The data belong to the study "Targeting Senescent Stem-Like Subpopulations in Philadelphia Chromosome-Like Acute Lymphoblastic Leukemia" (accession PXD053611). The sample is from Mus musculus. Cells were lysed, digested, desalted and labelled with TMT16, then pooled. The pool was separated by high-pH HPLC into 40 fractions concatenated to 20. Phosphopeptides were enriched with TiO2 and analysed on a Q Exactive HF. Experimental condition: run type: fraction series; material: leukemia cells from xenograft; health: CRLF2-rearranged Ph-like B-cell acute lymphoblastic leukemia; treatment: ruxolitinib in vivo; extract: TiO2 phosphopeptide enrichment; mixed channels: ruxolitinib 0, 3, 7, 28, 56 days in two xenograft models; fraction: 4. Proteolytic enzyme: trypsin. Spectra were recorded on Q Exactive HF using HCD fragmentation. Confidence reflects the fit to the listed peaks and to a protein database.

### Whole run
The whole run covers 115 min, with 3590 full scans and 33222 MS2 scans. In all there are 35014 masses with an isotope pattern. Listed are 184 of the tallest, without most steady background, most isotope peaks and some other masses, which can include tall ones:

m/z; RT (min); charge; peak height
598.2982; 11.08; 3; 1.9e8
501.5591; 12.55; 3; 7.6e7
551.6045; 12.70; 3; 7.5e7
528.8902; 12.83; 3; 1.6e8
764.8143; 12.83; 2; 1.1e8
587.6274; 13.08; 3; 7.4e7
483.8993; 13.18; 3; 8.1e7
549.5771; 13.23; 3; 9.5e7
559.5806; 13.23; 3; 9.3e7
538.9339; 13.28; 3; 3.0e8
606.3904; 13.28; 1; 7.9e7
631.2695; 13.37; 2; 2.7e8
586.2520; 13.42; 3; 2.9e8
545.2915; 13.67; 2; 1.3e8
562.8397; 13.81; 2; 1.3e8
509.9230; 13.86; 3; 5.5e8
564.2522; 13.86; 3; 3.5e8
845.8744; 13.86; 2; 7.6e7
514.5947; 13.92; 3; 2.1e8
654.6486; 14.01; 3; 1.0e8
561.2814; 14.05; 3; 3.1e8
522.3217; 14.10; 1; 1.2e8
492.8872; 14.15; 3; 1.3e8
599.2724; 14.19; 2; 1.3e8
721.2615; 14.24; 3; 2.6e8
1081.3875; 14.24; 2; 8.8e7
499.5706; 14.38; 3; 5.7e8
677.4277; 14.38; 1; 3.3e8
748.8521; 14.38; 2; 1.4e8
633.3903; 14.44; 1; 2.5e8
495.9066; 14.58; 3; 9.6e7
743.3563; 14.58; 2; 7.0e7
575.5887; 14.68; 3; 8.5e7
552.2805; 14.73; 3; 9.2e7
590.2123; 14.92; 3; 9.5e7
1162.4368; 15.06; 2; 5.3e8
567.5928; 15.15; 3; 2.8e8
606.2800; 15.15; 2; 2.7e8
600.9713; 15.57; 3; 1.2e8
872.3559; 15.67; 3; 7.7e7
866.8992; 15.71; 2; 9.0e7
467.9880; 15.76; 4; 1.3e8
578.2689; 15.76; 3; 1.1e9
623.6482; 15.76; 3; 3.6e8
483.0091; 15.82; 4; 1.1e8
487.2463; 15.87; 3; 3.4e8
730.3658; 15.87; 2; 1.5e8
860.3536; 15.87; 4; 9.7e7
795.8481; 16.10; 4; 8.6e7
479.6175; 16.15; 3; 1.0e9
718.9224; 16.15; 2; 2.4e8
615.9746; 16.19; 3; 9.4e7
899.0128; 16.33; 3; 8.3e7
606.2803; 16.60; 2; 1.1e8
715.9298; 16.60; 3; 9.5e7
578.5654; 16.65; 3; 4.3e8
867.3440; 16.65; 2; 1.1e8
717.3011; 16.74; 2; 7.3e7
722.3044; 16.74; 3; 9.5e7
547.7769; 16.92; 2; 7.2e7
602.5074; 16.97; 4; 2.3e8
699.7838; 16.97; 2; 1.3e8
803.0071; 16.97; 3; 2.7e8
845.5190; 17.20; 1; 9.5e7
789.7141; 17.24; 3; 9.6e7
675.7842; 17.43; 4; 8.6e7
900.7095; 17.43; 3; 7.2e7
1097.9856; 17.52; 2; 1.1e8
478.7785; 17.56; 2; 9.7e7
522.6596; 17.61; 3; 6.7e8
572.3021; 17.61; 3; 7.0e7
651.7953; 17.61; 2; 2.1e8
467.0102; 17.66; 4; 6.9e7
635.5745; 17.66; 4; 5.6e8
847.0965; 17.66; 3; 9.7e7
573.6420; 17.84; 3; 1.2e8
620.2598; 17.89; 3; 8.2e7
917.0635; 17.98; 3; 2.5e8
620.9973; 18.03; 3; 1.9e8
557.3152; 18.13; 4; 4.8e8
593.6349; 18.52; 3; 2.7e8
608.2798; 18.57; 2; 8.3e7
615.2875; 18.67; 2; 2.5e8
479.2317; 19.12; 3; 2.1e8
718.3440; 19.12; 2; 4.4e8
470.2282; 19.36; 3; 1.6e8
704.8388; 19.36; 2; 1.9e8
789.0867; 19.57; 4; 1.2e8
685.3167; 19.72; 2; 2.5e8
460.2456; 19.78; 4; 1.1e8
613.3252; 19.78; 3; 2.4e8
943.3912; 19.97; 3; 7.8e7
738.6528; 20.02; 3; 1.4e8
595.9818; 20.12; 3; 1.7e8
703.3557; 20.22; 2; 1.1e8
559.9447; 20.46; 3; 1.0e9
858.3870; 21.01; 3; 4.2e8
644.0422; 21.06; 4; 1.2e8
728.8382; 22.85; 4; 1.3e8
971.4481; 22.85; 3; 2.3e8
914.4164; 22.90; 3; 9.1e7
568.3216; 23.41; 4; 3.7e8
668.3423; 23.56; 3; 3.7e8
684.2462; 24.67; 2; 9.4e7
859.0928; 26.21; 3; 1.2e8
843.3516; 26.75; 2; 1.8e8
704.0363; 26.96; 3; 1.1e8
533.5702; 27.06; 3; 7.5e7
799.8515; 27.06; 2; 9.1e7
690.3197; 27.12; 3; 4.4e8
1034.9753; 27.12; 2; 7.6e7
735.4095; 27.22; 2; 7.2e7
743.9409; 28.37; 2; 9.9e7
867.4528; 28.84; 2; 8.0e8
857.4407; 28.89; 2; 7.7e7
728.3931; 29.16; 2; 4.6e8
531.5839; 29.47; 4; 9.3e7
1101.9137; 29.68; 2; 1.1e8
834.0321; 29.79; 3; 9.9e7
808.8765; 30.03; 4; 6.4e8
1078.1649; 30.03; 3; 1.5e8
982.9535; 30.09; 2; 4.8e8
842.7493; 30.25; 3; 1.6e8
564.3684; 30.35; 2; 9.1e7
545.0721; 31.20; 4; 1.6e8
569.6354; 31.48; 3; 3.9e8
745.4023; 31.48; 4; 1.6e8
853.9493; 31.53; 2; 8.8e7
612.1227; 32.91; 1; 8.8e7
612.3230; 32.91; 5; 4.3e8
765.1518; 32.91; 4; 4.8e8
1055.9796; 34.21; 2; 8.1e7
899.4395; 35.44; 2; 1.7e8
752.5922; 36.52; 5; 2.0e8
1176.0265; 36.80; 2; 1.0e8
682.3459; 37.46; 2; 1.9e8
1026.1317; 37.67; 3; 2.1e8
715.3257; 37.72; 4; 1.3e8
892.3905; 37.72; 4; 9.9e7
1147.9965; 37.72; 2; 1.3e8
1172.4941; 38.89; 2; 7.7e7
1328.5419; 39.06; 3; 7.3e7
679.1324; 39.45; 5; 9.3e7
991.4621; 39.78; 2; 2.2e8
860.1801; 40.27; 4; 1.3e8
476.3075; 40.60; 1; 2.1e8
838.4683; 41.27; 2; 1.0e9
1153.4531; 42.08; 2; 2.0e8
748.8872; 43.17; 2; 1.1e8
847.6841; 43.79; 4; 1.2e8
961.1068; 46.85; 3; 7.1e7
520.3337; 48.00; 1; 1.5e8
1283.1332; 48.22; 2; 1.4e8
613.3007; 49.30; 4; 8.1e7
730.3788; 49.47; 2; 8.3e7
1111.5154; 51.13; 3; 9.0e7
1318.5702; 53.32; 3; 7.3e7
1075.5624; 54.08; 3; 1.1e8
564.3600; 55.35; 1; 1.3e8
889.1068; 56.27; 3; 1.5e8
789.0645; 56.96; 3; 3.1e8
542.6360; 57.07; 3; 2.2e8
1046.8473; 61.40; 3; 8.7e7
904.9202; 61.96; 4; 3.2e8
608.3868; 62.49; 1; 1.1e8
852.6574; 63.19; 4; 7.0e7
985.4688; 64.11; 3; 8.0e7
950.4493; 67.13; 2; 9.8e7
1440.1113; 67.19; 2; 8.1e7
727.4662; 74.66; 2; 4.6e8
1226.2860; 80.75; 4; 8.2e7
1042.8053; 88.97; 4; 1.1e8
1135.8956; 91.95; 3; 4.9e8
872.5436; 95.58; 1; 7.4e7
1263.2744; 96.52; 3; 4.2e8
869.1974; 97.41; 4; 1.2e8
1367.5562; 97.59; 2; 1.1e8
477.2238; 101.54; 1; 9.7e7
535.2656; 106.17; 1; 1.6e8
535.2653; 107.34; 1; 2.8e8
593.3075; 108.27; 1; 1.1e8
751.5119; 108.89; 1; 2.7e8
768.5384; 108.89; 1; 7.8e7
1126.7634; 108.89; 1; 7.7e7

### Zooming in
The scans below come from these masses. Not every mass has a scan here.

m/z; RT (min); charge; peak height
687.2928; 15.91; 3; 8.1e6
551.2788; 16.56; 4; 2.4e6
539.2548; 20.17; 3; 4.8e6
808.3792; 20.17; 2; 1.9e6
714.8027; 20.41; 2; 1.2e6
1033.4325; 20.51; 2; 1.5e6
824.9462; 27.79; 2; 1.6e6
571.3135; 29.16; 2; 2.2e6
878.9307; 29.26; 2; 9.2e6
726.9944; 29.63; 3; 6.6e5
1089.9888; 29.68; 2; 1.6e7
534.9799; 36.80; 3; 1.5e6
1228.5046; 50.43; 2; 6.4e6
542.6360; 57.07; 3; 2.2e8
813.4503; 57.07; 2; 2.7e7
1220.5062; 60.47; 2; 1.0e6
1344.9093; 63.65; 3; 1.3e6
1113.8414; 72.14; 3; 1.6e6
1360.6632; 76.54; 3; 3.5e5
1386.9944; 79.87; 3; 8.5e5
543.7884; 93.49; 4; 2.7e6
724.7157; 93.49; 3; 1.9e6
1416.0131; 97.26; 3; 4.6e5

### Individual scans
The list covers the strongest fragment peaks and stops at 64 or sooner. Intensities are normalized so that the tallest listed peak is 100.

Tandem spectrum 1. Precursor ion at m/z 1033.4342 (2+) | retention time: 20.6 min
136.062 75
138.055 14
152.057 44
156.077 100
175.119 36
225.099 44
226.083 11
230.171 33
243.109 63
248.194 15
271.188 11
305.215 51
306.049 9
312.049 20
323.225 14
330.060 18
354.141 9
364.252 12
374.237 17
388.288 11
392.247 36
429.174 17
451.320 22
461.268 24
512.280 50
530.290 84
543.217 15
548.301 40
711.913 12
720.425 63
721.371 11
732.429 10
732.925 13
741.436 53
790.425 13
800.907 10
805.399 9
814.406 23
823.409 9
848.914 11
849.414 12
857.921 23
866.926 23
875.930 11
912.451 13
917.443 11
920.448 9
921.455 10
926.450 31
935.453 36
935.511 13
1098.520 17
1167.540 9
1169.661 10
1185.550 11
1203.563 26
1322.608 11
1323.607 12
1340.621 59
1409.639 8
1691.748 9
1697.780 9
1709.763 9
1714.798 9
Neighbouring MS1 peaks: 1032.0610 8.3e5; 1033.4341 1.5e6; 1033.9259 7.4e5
Assignments:
156.077 → y1
243.109 → y2
429.174 → y4
543.217 → y5
392.247 → b1
225.099 → y2-H2O
354.141 → y3-H2O
1322.608 → y13-H3PO4
461.268 → b2-H2O
548.301 → b3-H3PO4
364.252 → a1
305.215 → cleaved tag
1323.607 → y13-H3PO4 13C
Rank 1: (+304.21)-SSS(+79.97)PRGEASS(+79.97)LNGESH
Assignment confidence: outside chance
Competing matches: (+304.21)-SSS(+79.97)PRGEAS(+79.97)SLNGESH, outside chance; (+304.21)-SS(+79.97)SPRGEASS(+79.97)LNGESH, outside chance; (+304.21)-SS(+79.97)S(+79.97)PRGEASSLNGESH, outside chance
These differ only in where the modification sits.

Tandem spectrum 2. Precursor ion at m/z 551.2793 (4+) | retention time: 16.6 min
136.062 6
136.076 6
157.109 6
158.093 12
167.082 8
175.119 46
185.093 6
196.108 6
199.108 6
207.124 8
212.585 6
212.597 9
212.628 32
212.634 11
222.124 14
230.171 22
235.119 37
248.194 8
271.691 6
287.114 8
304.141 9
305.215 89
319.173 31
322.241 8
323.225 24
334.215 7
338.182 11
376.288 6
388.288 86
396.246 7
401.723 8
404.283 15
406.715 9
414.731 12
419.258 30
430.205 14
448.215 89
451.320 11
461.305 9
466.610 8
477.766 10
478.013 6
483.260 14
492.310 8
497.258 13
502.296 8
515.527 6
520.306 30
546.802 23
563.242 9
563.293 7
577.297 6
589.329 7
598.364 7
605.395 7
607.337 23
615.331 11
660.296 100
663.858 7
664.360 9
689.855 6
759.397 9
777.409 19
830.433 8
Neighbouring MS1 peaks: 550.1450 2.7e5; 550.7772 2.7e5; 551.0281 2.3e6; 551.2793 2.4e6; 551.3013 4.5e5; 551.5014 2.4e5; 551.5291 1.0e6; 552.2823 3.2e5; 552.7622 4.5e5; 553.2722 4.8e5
Assignments:
175.119 → y1
319.173 → y3
448.215 → y4
563.242 → y5
660.296 → y6
546.802 → y7 2+
615.331 → y8 2+
663.858 → y9 2+
419.258 → b1
520.306 → b2
607.337 → b3
157.109 → y1-H2O
158.093 → y1-NH3
430.205 → y4-H2O
502.296 → b2-H2O
589.329 → b3-H2O
777.409 → b5-H3PO4
492.310 → a2
207.124 → internal PH-CO
235.119 → internal PH
305.215 → cleaved tag
664.360 → y9 2+ 13C
Rank 1: (+304.21)-NTSTS(+79.97)PHK(+304.21)PDEGSR picked at isotope +1
Assignment confidence: probable
Competing matches: (+304.21)-NTST(+79.97)SPHK(+304.21)PDEGSR picked at isotope +1, outside chance
These differ only in where the modification sits.

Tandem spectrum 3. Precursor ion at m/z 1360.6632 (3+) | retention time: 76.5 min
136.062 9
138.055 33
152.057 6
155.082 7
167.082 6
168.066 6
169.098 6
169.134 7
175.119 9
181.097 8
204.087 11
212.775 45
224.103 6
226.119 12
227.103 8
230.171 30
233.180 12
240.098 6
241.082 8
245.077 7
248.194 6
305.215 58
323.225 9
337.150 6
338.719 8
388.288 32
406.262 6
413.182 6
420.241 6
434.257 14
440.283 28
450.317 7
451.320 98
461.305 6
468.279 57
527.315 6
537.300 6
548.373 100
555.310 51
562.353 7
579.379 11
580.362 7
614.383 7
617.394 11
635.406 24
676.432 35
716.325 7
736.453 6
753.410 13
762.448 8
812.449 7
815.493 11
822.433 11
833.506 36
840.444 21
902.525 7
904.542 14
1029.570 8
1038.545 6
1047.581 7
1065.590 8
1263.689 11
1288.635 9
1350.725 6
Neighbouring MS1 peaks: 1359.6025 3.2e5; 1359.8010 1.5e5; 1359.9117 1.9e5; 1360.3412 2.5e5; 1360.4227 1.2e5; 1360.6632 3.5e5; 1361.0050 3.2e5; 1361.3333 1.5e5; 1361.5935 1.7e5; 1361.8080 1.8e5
Assignments:
451.320 → y1
548.373 → y2
635.406 → y3
736.453 → y4
833.506 → y5
468.279 → b1
555.310 → b2
753.410 → b4
840.444 → b5
1038.545 → b7
1288.635 → b9
617.394 → y3-H2O
815.493 → y5-H2O
902.525 → y6-H3PO4
1065.590 → y7-H3PO4
1263.689 → y9-H3PO4
1350.725 → y10-H3PO4
537.300 → b2-H2O
822.433 → b5-H2O
440.283 → a1
527.315 → a2
812.449 → a5
305.215 → cleaved tag
Rank 1: (+304.21)-YSPTSPTYSPTS(+79.97)PK(+304.21)YSPTSPTYS(+79.97)PTSPK(+304.21) picked at isotope +1
Assignment confidence: favoured
Competing matches: (+304.21)-YSPTSPTYSPT(+79.97)SPK(+304.21)YSPTSPTYS(+79.97)PTSPK(+304.21) picked at isotope +1, outside chance
These differ only in where the modification sits.

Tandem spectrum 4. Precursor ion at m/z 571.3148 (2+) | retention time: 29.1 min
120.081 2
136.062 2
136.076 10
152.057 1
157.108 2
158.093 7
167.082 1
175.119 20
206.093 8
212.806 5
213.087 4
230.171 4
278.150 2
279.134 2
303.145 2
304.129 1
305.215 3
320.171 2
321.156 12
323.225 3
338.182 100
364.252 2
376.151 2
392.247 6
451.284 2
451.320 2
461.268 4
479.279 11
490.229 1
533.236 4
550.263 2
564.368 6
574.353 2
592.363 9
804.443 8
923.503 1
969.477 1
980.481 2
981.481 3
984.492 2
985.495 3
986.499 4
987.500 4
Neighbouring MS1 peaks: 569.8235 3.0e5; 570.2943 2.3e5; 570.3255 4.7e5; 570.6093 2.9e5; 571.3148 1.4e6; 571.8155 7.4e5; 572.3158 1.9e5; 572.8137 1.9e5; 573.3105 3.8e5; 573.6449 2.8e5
Assignments:
175.119 → y1
338.182 → y2
550.263 → y4
392.247 → b1
479.279 → b2
592.363 → b3
804.443 → b5
157.108 → y1-H2O
158.093 → y1-NH3
320.171 → y2-H2O
321.156 → y2-NH3
533.236 → y4-NH3
461.268 → b2-H2O
574.353 → b3-H2O
364.252 → a1
451.284 → a2
564.368 → a3
213.087 → internal PD
376.151 → internal PDY
136.076 → imm(Y)
305.215 → cleaved tag
Rank 1: (+304.21)-SSLPDYR
Assignment confidence: secure

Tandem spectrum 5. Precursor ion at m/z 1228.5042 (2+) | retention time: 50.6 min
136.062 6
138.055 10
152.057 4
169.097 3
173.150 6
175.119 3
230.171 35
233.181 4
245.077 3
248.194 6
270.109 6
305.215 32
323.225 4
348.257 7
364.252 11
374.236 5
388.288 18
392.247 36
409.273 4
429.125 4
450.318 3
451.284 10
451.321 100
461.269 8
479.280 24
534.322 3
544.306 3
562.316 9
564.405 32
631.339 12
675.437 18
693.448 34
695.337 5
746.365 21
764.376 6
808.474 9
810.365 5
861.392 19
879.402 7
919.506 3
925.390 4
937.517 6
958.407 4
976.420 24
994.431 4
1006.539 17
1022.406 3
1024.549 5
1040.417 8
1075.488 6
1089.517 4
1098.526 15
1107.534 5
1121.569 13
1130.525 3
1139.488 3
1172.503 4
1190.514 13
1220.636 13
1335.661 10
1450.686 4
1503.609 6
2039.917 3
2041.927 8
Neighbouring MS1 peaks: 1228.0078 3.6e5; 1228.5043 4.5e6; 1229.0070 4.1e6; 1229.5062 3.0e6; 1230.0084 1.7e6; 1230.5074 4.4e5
Assignments:
451.321 → y1
564.405 → y2
693.448 → y3
808.474 → y4
937.517 → y5
392.247 → b1
479.280 → b2
675.437 → y3-H2O
919.506 → y5-H2O
1006.539 → y6-H3PO4
1121.569 → y7-H3PO4
1220.636 → y8-H3PO4
1335.661 → y9-H3PO4
1450.686 → y10-H3PO4
461.269 → b2-H2O
562.316 → b3-CH4SO
695.337 → b4-H3PO4
810.365 → b5-H3PO4
925.390 → b6-H3PO4
1040.417 → b7-H3PO4
1139.488 → b8-H3PO4
364.252 → a1
451.284 → a2
245.077 → internal ED
305.215 → cleaved tag
Rank 1: (+304.21)-SSM(+15.99)S(+79.97)DDDVDS(+79.97)EDELK(+304.21)
Assignment confidence: probable

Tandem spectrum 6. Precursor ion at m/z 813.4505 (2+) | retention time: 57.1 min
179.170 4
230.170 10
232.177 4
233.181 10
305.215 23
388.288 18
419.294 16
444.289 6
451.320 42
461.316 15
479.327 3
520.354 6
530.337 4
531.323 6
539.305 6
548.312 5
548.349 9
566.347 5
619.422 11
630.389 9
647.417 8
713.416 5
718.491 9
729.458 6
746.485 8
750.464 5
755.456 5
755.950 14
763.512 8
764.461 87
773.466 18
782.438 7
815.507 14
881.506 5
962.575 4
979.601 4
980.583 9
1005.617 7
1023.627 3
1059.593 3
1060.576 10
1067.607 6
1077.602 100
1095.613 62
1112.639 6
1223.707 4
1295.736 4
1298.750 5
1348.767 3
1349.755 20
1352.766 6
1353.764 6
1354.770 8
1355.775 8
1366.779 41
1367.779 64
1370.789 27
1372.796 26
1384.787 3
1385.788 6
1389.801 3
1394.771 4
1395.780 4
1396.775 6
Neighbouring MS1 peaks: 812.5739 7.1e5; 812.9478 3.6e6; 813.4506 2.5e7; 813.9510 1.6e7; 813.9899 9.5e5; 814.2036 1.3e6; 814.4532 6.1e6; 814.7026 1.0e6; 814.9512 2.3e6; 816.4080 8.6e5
Assignments:
451.320 → y1
566.347 → y2
713.416 → y3
461.316 → b1
548.349 → b2
647.417 → b3
746.485 → b4
782.438 → y4-H3PO4
881.506 → y5-H3PO4
980.583 → y6-H3PO4
1067.607 → y7-H3PO4
530.337 → b2-H2O
531.323 → b2-NH3
630.389 → b3-NH3
729.458 → b4-NH3
815.507 → b5-H3PO4
962.575 → b6-H3PO4
1077.602 → b7-H3PO4
539.305 → b7-H3PO4 2+
520.354 → a2
619.422 → a3
718.491 → a4
764.461 → parent-H3PO4 2+
305.215 → cleaved tag
Rank 1: (+304.21)-RSVVS(+79.97)FDK(+304.21)
Assignment confidence: secure

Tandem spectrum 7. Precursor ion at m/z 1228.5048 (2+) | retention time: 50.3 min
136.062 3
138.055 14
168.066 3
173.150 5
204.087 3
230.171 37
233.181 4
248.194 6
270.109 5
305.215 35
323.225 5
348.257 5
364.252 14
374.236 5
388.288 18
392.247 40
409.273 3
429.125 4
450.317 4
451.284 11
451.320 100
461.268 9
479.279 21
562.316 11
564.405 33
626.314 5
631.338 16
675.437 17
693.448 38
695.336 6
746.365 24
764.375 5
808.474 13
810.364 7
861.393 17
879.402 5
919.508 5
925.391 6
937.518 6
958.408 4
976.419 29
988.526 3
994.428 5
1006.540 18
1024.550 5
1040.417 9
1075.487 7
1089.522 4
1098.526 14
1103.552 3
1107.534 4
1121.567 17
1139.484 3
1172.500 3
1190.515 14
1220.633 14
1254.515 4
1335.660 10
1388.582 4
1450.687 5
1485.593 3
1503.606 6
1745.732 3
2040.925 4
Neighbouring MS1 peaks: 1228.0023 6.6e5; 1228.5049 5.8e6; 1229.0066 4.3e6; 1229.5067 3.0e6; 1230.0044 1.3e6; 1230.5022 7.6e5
Same precursor as scan 5 and at about the same time. Recurring here: that scan's b1, b2, y1, y2, y3, y4 and y5.
Assignments:
451.320 → y1
564.405 → y2
693.448 → y3
808.474 → y4
937.518 → y5
392.247 → b1
479.279 → b2
626.314 → b3
675.437 → y3-H2O
919.508 → y5-H2O
1006.540 → y6-H3PO4
1121.567 → y7-H3PO4
1220.633 → y8-H3PO4
1335.660 → y9-H3PO4
1450.687 → y10-H3PO4
461.268 → b2-H2O
562.316 → b3-CH4SO
695.336 → b4-H3PO4
810.364 → b5-H3PO4
925.391 → b6-H3PO4
1040.417 → b7-H3PO4
1139.484 → b8-H3PO4
1254.515 → b9-H3PO4
364.252 → a1
451.284 → a2
305.215 → cleaved tag
Rank 1: (+304.21)-SSM(+15.99)S(+79.97)DDDVDS(+79.97)EDELK(+304.21)
Assignment confidence: secure

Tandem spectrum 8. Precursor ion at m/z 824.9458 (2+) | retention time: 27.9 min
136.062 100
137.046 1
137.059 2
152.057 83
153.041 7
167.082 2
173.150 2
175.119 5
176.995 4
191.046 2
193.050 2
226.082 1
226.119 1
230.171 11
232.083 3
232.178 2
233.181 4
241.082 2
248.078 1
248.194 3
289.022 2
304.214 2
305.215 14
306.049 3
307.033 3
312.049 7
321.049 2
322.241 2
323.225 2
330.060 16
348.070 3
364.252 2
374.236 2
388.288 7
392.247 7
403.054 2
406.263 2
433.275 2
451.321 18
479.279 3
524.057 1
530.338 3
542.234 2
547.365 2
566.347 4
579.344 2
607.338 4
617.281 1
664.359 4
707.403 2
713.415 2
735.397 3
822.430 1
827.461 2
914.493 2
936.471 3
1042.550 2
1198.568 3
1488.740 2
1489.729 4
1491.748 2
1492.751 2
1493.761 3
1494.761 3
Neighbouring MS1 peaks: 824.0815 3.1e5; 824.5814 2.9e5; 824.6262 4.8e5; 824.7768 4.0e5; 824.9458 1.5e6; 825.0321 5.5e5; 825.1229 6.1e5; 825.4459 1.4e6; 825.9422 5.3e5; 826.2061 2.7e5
Assignments:
451.321 → y1
566.347 → y2
713.415 → y3
827.461 → y4
914.493 → y5
1042.550 → y7
392.247 → b1
479.279 → b2
607.338 → b3
664.359 → b4
735.397 → b5
822.430 → b6
936.471 → b7
1198.568 → b9
364.252 → a1
579.344 → a3
707.403 → a5
305.215 → cleaved tag
Rank 1: (+304.21)-SSQGASNFDK(+304.21)
Assignment confidence: secure

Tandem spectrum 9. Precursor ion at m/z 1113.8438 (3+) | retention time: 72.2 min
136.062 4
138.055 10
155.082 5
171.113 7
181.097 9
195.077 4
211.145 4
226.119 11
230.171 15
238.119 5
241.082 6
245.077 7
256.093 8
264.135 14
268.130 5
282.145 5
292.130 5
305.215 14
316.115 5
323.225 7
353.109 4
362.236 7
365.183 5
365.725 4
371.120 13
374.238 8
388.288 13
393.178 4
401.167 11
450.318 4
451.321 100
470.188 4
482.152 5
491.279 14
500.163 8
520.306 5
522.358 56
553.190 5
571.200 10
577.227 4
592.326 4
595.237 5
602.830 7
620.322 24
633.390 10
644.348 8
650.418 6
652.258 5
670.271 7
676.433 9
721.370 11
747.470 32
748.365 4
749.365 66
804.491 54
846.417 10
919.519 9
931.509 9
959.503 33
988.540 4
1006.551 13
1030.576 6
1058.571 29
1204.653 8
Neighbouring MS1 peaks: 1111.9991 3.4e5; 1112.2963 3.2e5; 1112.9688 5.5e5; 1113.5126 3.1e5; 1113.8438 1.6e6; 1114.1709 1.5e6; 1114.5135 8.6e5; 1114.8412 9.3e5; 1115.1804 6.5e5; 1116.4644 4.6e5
Assignments:
451.321 → y1
522.358 → y2
650.418 → y3
747.470 → y4
374.238 → y4 2+
804.491 → y5
919.519 → y6
1006.551 → y7
1204.653 → y9
602.830 → y9 2+
362.236 → b1
491.279 → b2
620.322 → b3
749.365 → b4
846.417 → b5
959.503 → b6
1058.571 → b7
633.390 → y3-NH3
365.725 → y4-NH3 2+
988.540 → y7-H2O
644.348 → y10-H3PO4 2+
592.326 → a3
721.370 → a4
931.509 → a6
1030.576 → a7
155.082 → internal GP
171.113 → internal AV
211.145 → internal PL
226.119 → internal PQ
245.077 → internal ED
316.115 → internal DEA
401.167 → internal PTSD
305.215 → cleaved tag
Rank 1: (+304.21)-GEEEPLVGS(+79.97)EDEAVET(+79.97)PTSDGPQAK(+304.21)
Assignment confidence: secure

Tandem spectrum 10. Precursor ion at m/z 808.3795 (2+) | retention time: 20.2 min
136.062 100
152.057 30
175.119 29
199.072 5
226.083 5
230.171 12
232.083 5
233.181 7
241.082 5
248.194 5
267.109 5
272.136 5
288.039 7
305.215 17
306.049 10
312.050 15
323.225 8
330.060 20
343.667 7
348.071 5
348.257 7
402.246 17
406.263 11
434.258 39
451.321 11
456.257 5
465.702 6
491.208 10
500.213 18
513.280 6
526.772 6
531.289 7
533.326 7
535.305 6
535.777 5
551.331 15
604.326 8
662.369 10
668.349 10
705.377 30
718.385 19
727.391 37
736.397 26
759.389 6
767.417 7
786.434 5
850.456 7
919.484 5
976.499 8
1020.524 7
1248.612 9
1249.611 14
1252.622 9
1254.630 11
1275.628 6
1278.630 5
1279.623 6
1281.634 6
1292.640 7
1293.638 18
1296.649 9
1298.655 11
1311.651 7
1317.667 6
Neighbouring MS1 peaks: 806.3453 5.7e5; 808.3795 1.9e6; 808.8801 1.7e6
Assignments:
175.119 → y1
402.246 → y3
531.289 → y4
668.349 → y5
767.417 → y6
434.258 → b1
535.305 → b2
272.136 → y2-NH3
513.280 → y4-H2O
850.456 → y7-CH4SO
604.326 → b3-H3PO4
406.263 → a1
759.389 → parent-H3PO4 2+
305.215 → cleaved tag
Rank 1: (+304.21)-ETS(+79.97)M(+15.99)VHELNR
Assignment confidence: secure

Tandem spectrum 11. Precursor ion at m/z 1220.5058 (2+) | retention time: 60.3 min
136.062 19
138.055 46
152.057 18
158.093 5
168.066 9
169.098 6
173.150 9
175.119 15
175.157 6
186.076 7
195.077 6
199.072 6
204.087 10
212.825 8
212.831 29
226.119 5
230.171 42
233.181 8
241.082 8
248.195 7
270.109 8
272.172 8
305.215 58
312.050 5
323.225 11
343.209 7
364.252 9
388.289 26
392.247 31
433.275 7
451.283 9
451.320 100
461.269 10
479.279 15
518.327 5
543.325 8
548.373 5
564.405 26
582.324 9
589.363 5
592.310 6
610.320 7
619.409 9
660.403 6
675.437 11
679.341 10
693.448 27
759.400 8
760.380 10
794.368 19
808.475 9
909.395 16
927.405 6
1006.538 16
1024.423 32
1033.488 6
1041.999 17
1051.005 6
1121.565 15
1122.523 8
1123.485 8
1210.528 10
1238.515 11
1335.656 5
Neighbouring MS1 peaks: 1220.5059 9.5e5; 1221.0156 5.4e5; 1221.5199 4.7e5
Relative to scan 5, this peptide measures about 16.00 Da lighter. Shared peaks include scan 5's b1, b2, y1, y2, y3 and y4.
Assignments:
451.320 → y1
564.405 → y2
693.448 → y3
808.475 → y4
392.247 → b1
479.279 → b2
610.320 → b3
675.437 → y3-H2O
1006.538 → y6-H3PO4
1121.565 → y7-H3PO4
1335.656 → y9-H3PO4
461.269 → b2-H2O
592.310 → b3-H2O
679.341 → b4-H3PO4
794.368 → b5-H3PO4
909.395 → b6-H3PO4
1024.423 → b7-H3PO4
1123.485 → b8-H3PO4
1238.515 → b9-H3PO4
364.252 → a1
451.283 → a2
582.324 → a3
305.215 → cleaved tag
Rank 1: (+304.21)-SSMS(+79.97)DDDVDS(+79.97)EDELK(+304.21)
Assignment confidence: secure

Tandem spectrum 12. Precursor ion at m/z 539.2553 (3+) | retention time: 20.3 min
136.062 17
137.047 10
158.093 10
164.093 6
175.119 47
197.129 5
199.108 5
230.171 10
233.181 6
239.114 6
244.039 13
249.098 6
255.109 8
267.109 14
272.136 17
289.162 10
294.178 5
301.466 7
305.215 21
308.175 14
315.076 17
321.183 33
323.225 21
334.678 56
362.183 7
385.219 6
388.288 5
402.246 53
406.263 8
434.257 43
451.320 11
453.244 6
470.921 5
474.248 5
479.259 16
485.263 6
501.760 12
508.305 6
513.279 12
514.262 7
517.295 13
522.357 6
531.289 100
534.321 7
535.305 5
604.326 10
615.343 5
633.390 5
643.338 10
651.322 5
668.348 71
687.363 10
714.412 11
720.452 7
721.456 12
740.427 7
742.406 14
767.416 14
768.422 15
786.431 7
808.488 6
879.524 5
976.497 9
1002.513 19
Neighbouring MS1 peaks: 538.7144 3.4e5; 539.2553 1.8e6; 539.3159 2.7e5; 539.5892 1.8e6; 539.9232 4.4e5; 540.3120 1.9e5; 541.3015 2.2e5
The same neutral mass as scan 10, at another charge and at about the same time. The peaks in common include that scan's b1, b2, y1, y3, y4, y5 and y6.
Assignments:
175.119 → y1
289.162 → y2
402.246 → y3
531.289 → y4
668.348 → y5
334.678 → y5 2+
767.416 → y6
434.257 → b1
535.305 → b2
158.093 → y1-NH3
272.136 → y2-NH3
385.219 → y3-NH3
513.279 → y4-H2O
514.262 → y4-NH3
651.322 → y5-NH3
517.295 → b2-H2O
604.326 → b3-H3PO4
406.263 → a1
239.114 → internal HE-CO
249.098 → internal HE-H2O
267.109 → internal HE
479.259 → internal VHEL
305.215 → cleaved tag
Rank 1: (+304.21)-ETS(+79.97)M(+15.99)VHELNR
Assignment confidence: secure

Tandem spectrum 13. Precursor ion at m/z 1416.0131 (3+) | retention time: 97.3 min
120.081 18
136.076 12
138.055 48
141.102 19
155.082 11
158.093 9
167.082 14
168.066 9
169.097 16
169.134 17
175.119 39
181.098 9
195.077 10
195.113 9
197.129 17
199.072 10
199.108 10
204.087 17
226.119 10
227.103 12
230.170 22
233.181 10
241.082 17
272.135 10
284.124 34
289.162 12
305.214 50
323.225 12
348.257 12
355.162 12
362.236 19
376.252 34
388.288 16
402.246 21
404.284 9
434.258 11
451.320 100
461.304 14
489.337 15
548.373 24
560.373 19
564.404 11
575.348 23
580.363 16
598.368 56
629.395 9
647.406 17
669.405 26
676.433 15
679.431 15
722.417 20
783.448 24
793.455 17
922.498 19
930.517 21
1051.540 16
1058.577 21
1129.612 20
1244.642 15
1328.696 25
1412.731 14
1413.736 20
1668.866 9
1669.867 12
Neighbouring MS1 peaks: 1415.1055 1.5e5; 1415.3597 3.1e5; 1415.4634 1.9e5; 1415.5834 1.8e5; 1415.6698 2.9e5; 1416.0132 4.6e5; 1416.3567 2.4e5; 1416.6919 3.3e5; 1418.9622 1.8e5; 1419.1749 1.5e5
Assignments:
175.119 → y1
1328.696 → y13
1668.866 → y17
376.252 → b1
489.337 → b2
560.373 → b3
647.406 → b4
158.093 → y1-NH3
629.395 → b4-H2O
348.257 → a1
120.081 → imm(F)
136.076 → imm(Y)
305.214 → cleaved tag
1669.867 → y17 13C
Rank 1: (+304.21)-ALASIY(+79.97)SPDHTN(+0.98)NSFSSNPSTPVGSPPSLSAGTAVWSR picked at isotope +1
Assignment confidence: outside chance
Competing matches: (+304.21)-ALASIY(+79.97)SPDHTNN(+0.98)SFSSNPSTPVGSPPSLSAGTAVWSR picked at isotope +1, outside chance; (+304.21)-ALASIY(+79.97)SPDHTNNSFSSN(+0.98)PSTPVGSPPSLSAGTAVWSR picked at isotope +1, outside chance; (+304.21)-ALASIY(+79.97)SPDHTNNSFSSNPSTPVGSPPSLSAGTAVWSR picked at isotope +2, outside chance
A deamidated peptide is hard to tell from a heavier isotope of the unmodified one.

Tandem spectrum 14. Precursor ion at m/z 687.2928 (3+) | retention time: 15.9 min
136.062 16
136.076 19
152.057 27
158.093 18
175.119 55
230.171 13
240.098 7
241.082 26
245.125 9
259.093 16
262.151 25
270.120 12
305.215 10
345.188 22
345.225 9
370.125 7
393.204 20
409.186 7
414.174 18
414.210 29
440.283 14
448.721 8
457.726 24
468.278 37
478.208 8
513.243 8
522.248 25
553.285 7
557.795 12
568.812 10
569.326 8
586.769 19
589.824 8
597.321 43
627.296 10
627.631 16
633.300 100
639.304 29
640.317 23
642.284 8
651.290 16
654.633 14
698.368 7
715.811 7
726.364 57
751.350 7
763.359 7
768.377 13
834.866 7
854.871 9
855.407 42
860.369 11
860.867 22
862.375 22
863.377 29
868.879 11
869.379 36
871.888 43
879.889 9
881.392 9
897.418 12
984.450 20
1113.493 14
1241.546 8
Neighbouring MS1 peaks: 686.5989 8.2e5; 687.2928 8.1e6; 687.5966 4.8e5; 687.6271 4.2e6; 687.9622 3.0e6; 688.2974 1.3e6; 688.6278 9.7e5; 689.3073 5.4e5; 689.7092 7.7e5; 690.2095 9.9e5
Assignments:
175.119 → y1
262.151 → y2
409.186 → y3
468.278 → b1
597.321 → b2
726.364 → b3
855.407 → b4
984.450 → b5
1113.493 → b6
1241.546 → b7
158.093 → y1-NH3
245.125 → y2-NH3
345.188 → y3-CH4SO
478.208 → y4-H3PO4
440.283 → a1
569.326 → a2
698.368 → a3
654.633 → parent-H3PO4 3+
136.076 → imm(Y)
305.215 → cleaved tag
Rank 1: (+304.21)-YEEEEEQSRS(+79.97)M(+15.99)SR
Assignment confidence: favoured
Competing matches: (+304.21)-YEEEEEQS(+79.97)RSM(+15.99)SR, outside chance
These differ only in where the modification sits.

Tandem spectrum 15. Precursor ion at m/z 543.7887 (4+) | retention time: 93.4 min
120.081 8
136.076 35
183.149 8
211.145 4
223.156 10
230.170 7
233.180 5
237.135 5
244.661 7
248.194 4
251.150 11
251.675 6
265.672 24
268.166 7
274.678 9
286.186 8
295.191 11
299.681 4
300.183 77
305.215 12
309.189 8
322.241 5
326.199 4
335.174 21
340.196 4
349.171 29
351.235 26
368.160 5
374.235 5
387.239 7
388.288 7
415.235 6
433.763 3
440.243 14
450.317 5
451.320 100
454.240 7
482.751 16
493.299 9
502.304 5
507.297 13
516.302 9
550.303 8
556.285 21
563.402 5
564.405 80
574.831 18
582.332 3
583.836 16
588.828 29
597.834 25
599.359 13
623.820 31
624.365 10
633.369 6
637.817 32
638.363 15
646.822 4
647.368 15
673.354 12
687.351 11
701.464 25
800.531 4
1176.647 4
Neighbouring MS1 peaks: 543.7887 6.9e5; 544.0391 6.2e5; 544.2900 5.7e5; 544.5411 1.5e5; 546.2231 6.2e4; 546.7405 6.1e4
Assignments:
451.320 → y1
564.405 → y2
701.464 → y3
351.235 → y3 2+
800.531 → y4
265.672 → b2-H3PO4 2+
349.171 → b3-H3PO4 2+
454.240 → b5-H3PO4 2+
482.751 → b6-H3PO4 2+
556.285 → b7-H3PO4 2+
637.817 → b8-H3PO4 2+
687.351 → b9-H3PO4 2+
183.149 → internal PL-CO
211.145 → internal PL
223.156 → internal HL-CO
237.135 → internal VH
251.150 → internal HL
268.166 → internal PLG
368.160 → internal GFY
415.235 → internal PLGF
120.081 → imm(F)
136.076 → imm(Y)
305.215 → cleaved tag
Rank 1: (+304.21)-S(+79.97)RS(+79.97)PLGFYVHLK(+304.21)
Assignment confidence: secure

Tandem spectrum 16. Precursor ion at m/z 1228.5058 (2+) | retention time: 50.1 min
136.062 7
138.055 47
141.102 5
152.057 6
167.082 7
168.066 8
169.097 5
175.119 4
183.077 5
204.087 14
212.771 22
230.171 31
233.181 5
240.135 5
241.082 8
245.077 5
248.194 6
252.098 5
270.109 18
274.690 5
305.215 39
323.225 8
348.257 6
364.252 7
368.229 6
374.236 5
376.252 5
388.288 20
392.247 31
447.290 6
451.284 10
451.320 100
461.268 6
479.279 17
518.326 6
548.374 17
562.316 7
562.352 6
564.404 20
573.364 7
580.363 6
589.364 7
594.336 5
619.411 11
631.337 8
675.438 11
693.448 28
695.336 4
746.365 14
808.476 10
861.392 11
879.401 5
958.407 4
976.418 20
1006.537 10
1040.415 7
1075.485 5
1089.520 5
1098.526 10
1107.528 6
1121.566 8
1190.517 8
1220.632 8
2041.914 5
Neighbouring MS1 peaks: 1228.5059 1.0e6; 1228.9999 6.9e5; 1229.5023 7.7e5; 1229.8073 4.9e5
The same precursor as scan 7 and at about the same time. Recurring here: that scan's b1, b2, y1, y2, y3 and y4.
Assignments:
451.320 → y1
564.404 → y2
693.448 → y3
808.476 → y4
392.247 → b1
479.279 → b2
675.438 → y3-H2O
1006.537 → y6-H3PO4
1121.566 → y7-H3PO4
1220.632 → y8-H3PO4
461.268 → b2-H2O
562.316 → b3-CH4SO
695.336 → b4-H3PO4
1040.415 → b7-H3PO4
364.252 → a1
451.284 → a2
305.215 → cleaved tag
Rank 1: (+304.21)-SSM(+15.99)S(+79.97)DDDVDS(+79.97)EDELK(+304.21)
Assignment confidence: probable

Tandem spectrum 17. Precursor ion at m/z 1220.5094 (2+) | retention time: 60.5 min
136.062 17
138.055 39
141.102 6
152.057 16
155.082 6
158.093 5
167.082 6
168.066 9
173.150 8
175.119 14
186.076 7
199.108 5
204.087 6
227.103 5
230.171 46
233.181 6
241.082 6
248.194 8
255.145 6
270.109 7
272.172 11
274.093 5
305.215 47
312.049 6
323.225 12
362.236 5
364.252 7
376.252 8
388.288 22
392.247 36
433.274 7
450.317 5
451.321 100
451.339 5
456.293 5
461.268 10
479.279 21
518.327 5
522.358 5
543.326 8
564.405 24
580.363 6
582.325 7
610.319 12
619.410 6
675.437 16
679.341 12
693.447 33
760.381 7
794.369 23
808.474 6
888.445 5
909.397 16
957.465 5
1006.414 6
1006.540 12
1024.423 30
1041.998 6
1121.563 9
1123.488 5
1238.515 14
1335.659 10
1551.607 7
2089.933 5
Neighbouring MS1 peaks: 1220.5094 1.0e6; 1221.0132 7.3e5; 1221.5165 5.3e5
Same precursor as scan 11 and at about the same time. Shared peaks include scan 11's b1, b2, b3, y1, y2, y3 and y4.
Assignments:
451.321 → y1
564.405 → y2
693.447 → y3
808.474 → y4
392.247 → b1
479.279 → b2
610.319 → b3
675.437 → y3-H2O
1006.540 → y6-H3PO4
1121.563 → y7-H3PO4
1335.659 → y9-H3PO4
461.268 → b2-H2O
679.341 → b4-H3PO4
794.369 → b5-H3PO4
909.397 → b6-H3PO4
1024.423 → b7-H3PO4
1123.488 → b8-H3PO4
1238.515 → b9-H3PO4
364.252 → a1
582.325 → a3
305.215 → cleaved tag
Rank 1: (+304.21)-SSMS(+79.97)DDDVDS(+79.97)EDELK(+304.21)
Assignment confidence: secure

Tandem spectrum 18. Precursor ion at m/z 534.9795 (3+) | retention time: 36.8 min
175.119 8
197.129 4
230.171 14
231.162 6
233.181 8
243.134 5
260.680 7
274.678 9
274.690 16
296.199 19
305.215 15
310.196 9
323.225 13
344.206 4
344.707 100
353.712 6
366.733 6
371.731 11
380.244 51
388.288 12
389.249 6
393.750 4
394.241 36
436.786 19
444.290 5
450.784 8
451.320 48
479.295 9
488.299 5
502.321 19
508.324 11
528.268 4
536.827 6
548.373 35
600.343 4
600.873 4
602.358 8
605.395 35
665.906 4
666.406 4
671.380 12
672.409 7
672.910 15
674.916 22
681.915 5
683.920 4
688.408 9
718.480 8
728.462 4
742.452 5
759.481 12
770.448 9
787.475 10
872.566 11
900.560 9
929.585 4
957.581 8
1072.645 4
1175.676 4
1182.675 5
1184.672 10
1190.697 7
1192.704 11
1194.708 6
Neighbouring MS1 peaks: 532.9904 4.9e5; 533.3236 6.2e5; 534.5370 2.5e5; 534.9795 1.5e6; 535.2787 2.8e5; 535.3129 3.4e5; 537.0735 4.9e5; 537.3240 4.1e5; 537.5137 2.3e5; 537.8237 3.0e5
Assignments:
451.320 → y1
548.373 → y2
274.690 → y2 2+
605.395 → y3
718.480 → y4
231.162 → b1 2+
274.678 → b2 2+
310.196 → b3 2+
602.358 → b3-NH3
688.408 → b4-H3PO4
344.707 → b4-H3PO4 2+
787.475 → b5-H3PO4
394.241 → b5-H3PO4 2+
900.560 → b6-H3PO4
450.784 → b6-H3PO4 2+
957.581 → b7-H3PO4
479.295 → b7-H3PO4 2+
502.321 → parent-H3PO4 3+
305.215 → cleaved tag
Rank 1: (+304.21)-RSAS(+79.97)VLGPK(+304.21)
Assignment confidence: secure

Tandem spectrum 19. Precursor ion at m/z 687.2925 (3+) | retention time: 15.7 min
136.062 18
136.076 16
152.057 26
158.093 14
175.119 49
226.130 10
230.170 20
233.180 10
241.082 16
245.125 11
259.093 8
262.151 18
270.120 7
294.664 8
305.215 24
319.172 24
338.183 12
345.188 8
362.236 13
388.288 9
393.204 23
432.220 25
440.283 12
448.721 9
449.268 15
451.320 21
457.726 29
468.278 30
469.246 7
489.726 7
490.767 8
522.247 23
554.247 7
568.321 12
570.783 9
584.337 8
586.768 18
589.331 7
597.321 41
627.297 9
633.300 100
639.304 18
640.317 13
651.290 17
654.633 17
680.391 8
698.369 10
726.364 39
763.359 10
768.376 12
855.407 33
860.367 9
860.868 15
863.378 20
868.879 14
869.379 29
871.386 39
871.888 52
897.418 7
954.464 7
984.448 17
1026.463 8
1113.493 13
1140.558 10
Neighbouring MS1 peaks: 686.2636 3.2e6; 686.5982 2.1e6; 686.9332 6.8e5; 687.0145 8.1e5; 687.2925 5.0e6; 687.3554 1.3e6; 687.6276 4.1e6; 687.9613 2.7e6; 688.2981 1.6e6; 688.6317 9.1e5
Assignments:
175.119 → y1
262.151 → y2
468.278 → b1
597.321 → b2
726.364 → b3
855.407 → b4
984.448 → b5
1113.493 → b6
158.093 → y1-NH3
245.125 → y2-NH3
345.188 → y3-CH4SO
432.220 → y4-CH4SO
489.726 → y8-H3PO4 2+
554.247 → y9-H3PO4 2+
440.283 → a1
698.369 → a3
654.633 → parent-H3PO4 3+
136.076 → imm(Y)
305.215 → cleaved tag
Rank 1: (+304.21)-YEEEEEQS(+79.97)RSM(+15.99)SR
Assignment confidence: uncertain
Competing matches: (+304.21)-YEEEEEQSRS(+79.97)M(+15.99)SR, uncertain
These differ only in where the modification sits.

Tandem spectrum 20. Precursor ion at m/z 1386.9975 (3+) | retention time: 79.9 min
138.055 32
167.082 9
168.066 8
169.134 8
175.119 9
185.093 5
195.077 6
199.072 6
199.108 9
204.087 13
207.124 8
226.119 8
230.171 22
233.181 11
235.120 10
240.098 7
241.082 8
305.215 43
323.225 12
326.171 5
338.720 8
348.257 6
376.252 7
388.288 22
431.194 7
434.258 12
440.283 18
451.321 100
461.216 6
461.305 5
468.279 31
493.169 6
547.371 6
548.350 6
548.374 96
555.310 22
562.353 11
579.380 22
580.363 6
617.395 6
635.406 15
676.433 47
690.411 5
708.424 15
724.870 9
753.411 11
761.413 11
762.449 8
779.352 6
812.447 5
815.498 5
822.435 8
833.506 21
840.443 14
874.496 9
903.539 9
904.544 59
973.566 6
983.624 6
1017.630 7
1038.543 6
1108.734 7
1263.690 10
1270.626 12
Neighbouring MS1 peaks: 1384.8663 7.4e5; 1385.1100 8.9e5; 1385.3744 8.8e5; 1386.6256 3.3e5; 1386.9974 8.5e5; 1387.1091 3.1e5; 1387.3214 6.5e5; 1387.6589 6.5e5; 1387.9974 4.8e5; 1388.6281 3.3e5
Assignments:
451.321 → y1
548.374 → y2
635.406 → y3
833.506 → y5
468.279 → b1
555.310 → b2
753.411 → b4
840.443 → b5
1038.543 → b7
617.395 → y3-H2O
815.498 → y5-H2O
822.435 → b5-H2O
1270.626 → b9-H3PO4
440.283 → a1
812.447 → a5
305.215 → cleaved tag
Rank 1: (+304.21)-YSPTSPTYS(+79.97)PTSPK(+304.21)YSPTSPTY(+79.97)S(+79.97)PTSPK(+304.21)
Assignment confidence: outside chance
Competing matches: (+304.21)-YSPTSPTY(+79.97)SPTSPK(+304.21)YSPTS(+79.97)PTYS(+79.97)PTSPK(+304.21), outside chance; (+304.21)-YSPTSPTY(+79.97)SPTSPK(+304.21)YS(+79.97)PTSPTYS(+79.97)PTSPK(+304.21), outside chance; (+304.21)-YSPTSPTY(+79.97)S(+79.97)PTSPK(+304.21)YSPTSPTYS(+79.97)PTSPK(+304.21), outside chance
These differ only in where the modification sits.

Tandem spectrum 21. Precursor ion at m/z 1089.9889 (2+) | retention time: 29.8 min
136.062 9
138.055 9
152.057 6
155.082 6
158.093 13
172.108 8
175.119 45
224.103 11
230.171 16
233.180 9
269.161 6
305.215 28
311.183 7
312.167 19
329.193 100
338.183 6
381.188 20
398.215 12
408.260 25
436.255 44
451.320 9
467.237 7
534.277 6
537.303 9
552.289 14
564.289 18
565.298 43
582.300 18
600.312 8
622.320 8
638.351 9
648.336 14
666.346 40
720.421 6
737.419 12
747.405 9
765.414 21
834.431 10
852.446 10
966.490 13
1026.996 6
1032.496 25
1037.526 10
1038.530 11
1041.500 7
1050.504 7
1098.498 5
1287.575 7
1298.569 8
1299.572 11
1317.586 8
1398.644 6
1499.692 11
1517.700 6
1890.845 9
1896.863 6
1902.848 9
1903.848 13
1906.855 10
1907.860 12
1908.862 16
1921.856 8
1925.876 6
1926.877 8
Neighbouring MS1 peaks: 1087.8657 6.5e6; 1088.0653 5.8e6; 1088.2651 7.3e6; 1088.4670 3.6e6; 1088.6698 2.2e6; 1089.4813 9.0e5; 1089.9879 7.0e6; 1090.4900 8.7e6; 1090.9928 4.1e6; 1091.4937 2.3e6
Assignments:
175.119 → y1
329.193 → y3
436.255 → b1
565.298 → b2
666.346 → b3
765.414 → b4
852.446 → b5
966.490 → b6
1037.526 → b7
1499.692 → b12
158.093 → y1-NH3
311.183 → y3-H2O
312.167 → y3-NH3
398.215 → y4-H3PO4
582.300 → y6-H3PO4
648.336 → b3-H2O
747.405 → b4-H2O
834.431 → b5-H2O
408.260 → a1
537.303 → a2
638.351 → a3
737.419 → a4
155.082 → internal PG
305.215 → cleaved tag
1038.530 → b7 13C
Rank 1: (+304.21)-METVSNASSSSNPSS(+79.97)PGR
Assignment confidence: probable

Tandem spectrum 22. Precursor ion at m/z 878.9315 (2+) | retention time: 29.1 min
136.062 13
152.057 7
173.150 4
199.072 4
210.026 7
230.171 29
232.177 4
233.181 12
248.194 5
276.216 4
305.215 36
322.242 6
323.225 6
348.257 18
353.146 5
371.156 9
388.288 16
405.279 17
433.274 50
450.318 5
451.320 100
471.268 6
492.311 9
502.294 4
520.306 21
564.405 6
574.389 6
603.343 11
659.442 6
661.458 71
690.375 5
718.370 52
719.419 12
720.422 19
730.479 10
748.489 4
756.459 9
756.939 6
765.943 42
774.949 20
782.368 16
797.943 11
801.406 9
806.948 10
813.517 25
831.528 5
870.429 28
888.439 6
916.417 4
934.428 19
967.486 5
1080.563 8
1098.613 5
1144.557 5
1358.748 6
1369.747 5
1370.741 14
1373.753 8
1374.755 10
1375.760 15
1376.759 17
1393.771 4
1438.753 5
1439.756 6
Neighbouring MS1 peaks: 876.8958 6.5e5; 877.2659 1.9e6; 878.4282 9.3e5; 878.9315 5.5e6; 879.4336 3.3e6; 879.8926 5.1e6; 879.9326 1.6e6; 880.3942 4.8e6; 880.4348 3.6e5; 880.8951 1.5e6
Assignments:
451.320 → y1
564.405 → y2
661.458 → y3
433.274 → b1
520.306 → b2
782.368 → b4
730.479 → y4-H3PO4
502.294 → b2-H2O
603.343 → b3-CH4SO
718.370 → b4-CH4SO
405.279 → a1
492.311 → a2
305.215 → cleaved tag
Rank 1: (+304.21)-QSM(+15.99)DM(+15.99)S(+79.97)PIK(+304.21)
Assignment confidence: secure

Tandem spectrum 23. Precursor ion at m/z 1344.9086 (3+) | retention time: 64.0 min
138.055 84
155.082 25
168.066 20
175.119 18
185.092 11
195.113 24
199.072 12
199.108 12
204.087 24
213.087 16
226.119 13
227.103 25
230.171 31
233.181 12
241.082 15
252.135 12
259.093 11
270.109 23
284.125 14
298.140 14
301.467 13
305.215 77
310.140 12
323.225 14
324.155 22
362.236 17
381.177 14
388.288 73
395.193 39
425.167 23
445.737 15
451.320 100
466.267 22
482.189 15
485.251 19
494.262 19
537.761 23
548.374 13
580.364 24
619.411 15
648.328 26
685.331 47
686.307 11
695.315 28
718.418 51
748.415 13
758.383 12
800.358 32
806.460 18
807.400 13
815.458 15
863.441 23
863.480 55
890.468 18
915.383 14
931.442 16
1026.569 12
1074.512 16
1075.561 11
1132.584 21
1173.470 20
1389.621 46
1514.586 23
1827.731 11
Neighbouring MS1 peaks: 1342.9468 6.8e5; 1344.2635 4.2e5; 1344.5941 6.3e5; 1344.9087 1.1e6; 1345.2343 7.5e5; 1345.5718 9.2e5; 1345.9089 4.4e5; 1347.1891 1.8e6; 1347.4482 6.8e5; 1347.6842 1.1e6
Assignments:
175.119 → y1
485.251 → y3
685.331 → y5
800.358 → y6
915.383 → y7
1173.470 → y9
1514.586 → y12
1827.731 → y16
718.418 → b4
890.468 → b6
445.737 → b6 2+
1074.512 → b8-H3PO4
537.761 → b8-H3PO4 2+
1389.621 → b11-H3PO4
695.315 → b11-H3PO4 2+
226.119 → internal PGA
270.109 → internal DPG
298.140 → internal PEA
324.155 → internal PPE
395.193 → internal APPE
494.262 → internal PPEAV
305.215 → cleaved tag
Rank 1: (+304.21)-ARADGDS(+79.97)DAEDPGAPPEAVGAGQPEDEEDDAEYFR
Assignment confidence: probable

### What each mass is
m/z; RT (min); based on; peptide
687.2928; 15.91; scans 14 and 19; (+304.21)-YEEEEEQSRS(+79.97)M(+15.99)SR (site uncertain)
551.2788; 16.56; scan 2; (+304.21)-NTSTS(+79.97)PHK(+304.21)PDEGSR picked at isotope +1 (site uncertain)
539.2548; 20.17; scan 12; (+304.21)-ETS(+79.97)M(+15.99)VHELNR
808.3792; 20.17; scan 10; (+304.21)-ETS(+79.97)M(+15.99)VHELNR
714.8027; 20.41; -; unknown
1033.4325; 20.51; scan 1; (+304.21)-SSS(+79.97)PRGEASS(+79.97)LNGESH (only a guess)
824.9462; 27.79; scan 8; (+304.21)-SSQGASNFDK(+304.21)
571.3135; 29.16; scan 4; (+304.21)-SSLPDYR
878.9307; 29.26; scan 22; (+304.21)-QSM(+15.99)DM(+15.99)S(+79.97)PIK(+304.21)
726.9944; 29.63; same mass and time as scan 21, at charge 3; (+304.21)-METVSNASSSSNPSS(+79.97)PGR
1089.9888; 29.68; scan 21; (+304.21)-METVSNASSSSNPSS(+79.97)PGR
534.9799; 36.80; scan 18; (+304.21)-RSAS(+79.97)VLGPK(+304.21)
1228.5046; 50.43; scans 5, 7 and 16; (+304.21)-SSM(+15.99)S(+79.97)DDDVDS(+79.97)EDELK(+304.21)
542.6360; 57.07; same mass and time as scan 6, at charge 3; (+304.21)-RSVVS(+79.97)FDK(+304.21)
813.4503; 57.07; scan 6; (+304.21)-RSVVS(+79.97)FDK(+304.21)
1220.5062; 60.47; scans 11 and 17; (+304.21)-SSMS(+79.97)DDDVDS(+79.97)EDELK(+304.21)
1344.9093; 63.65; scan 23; (+304.21)-ARADGDS(+79.97)DAEDPGAPPEAVGAGQPEDEEDDAEYFR
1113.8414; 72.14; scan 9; (+304.21)-GEEEPLVGS(+79.97)EDEAVET(+79.97)PTSDGPQAK(+304.21)
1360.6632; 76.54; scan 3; (+304.21)-YSPTSPTYSPTS(+79.97)PK(+304.21)YSPTSPTYS(+79.97)PTSPK(+304.21) picked at isotope +1 (site uncertain)
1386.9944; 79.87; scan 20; (+304.21)-YSPTSPTYS(+79.97)PTSPK(+304.21)YSPTSPTY(+79.97)S(+79.97)PTSPK(+304.21) (only a guess)
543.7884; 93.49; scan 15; (+304.21)-S(+79.97)RS(+79.97)PLGFYVHLK(+304.21)
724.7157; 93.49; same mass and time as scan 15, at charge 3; (+304.21)-S(+79.97)RS(+79.97)PLGFYVHLK(+304.21)
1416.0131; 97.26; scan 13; (+304.21)-ALASIY(+79.97)SPDHTN(+0.98)NSFSSNPSTPVGSPPSLSAGTAVWSR picked at isotope +1 (only a guess)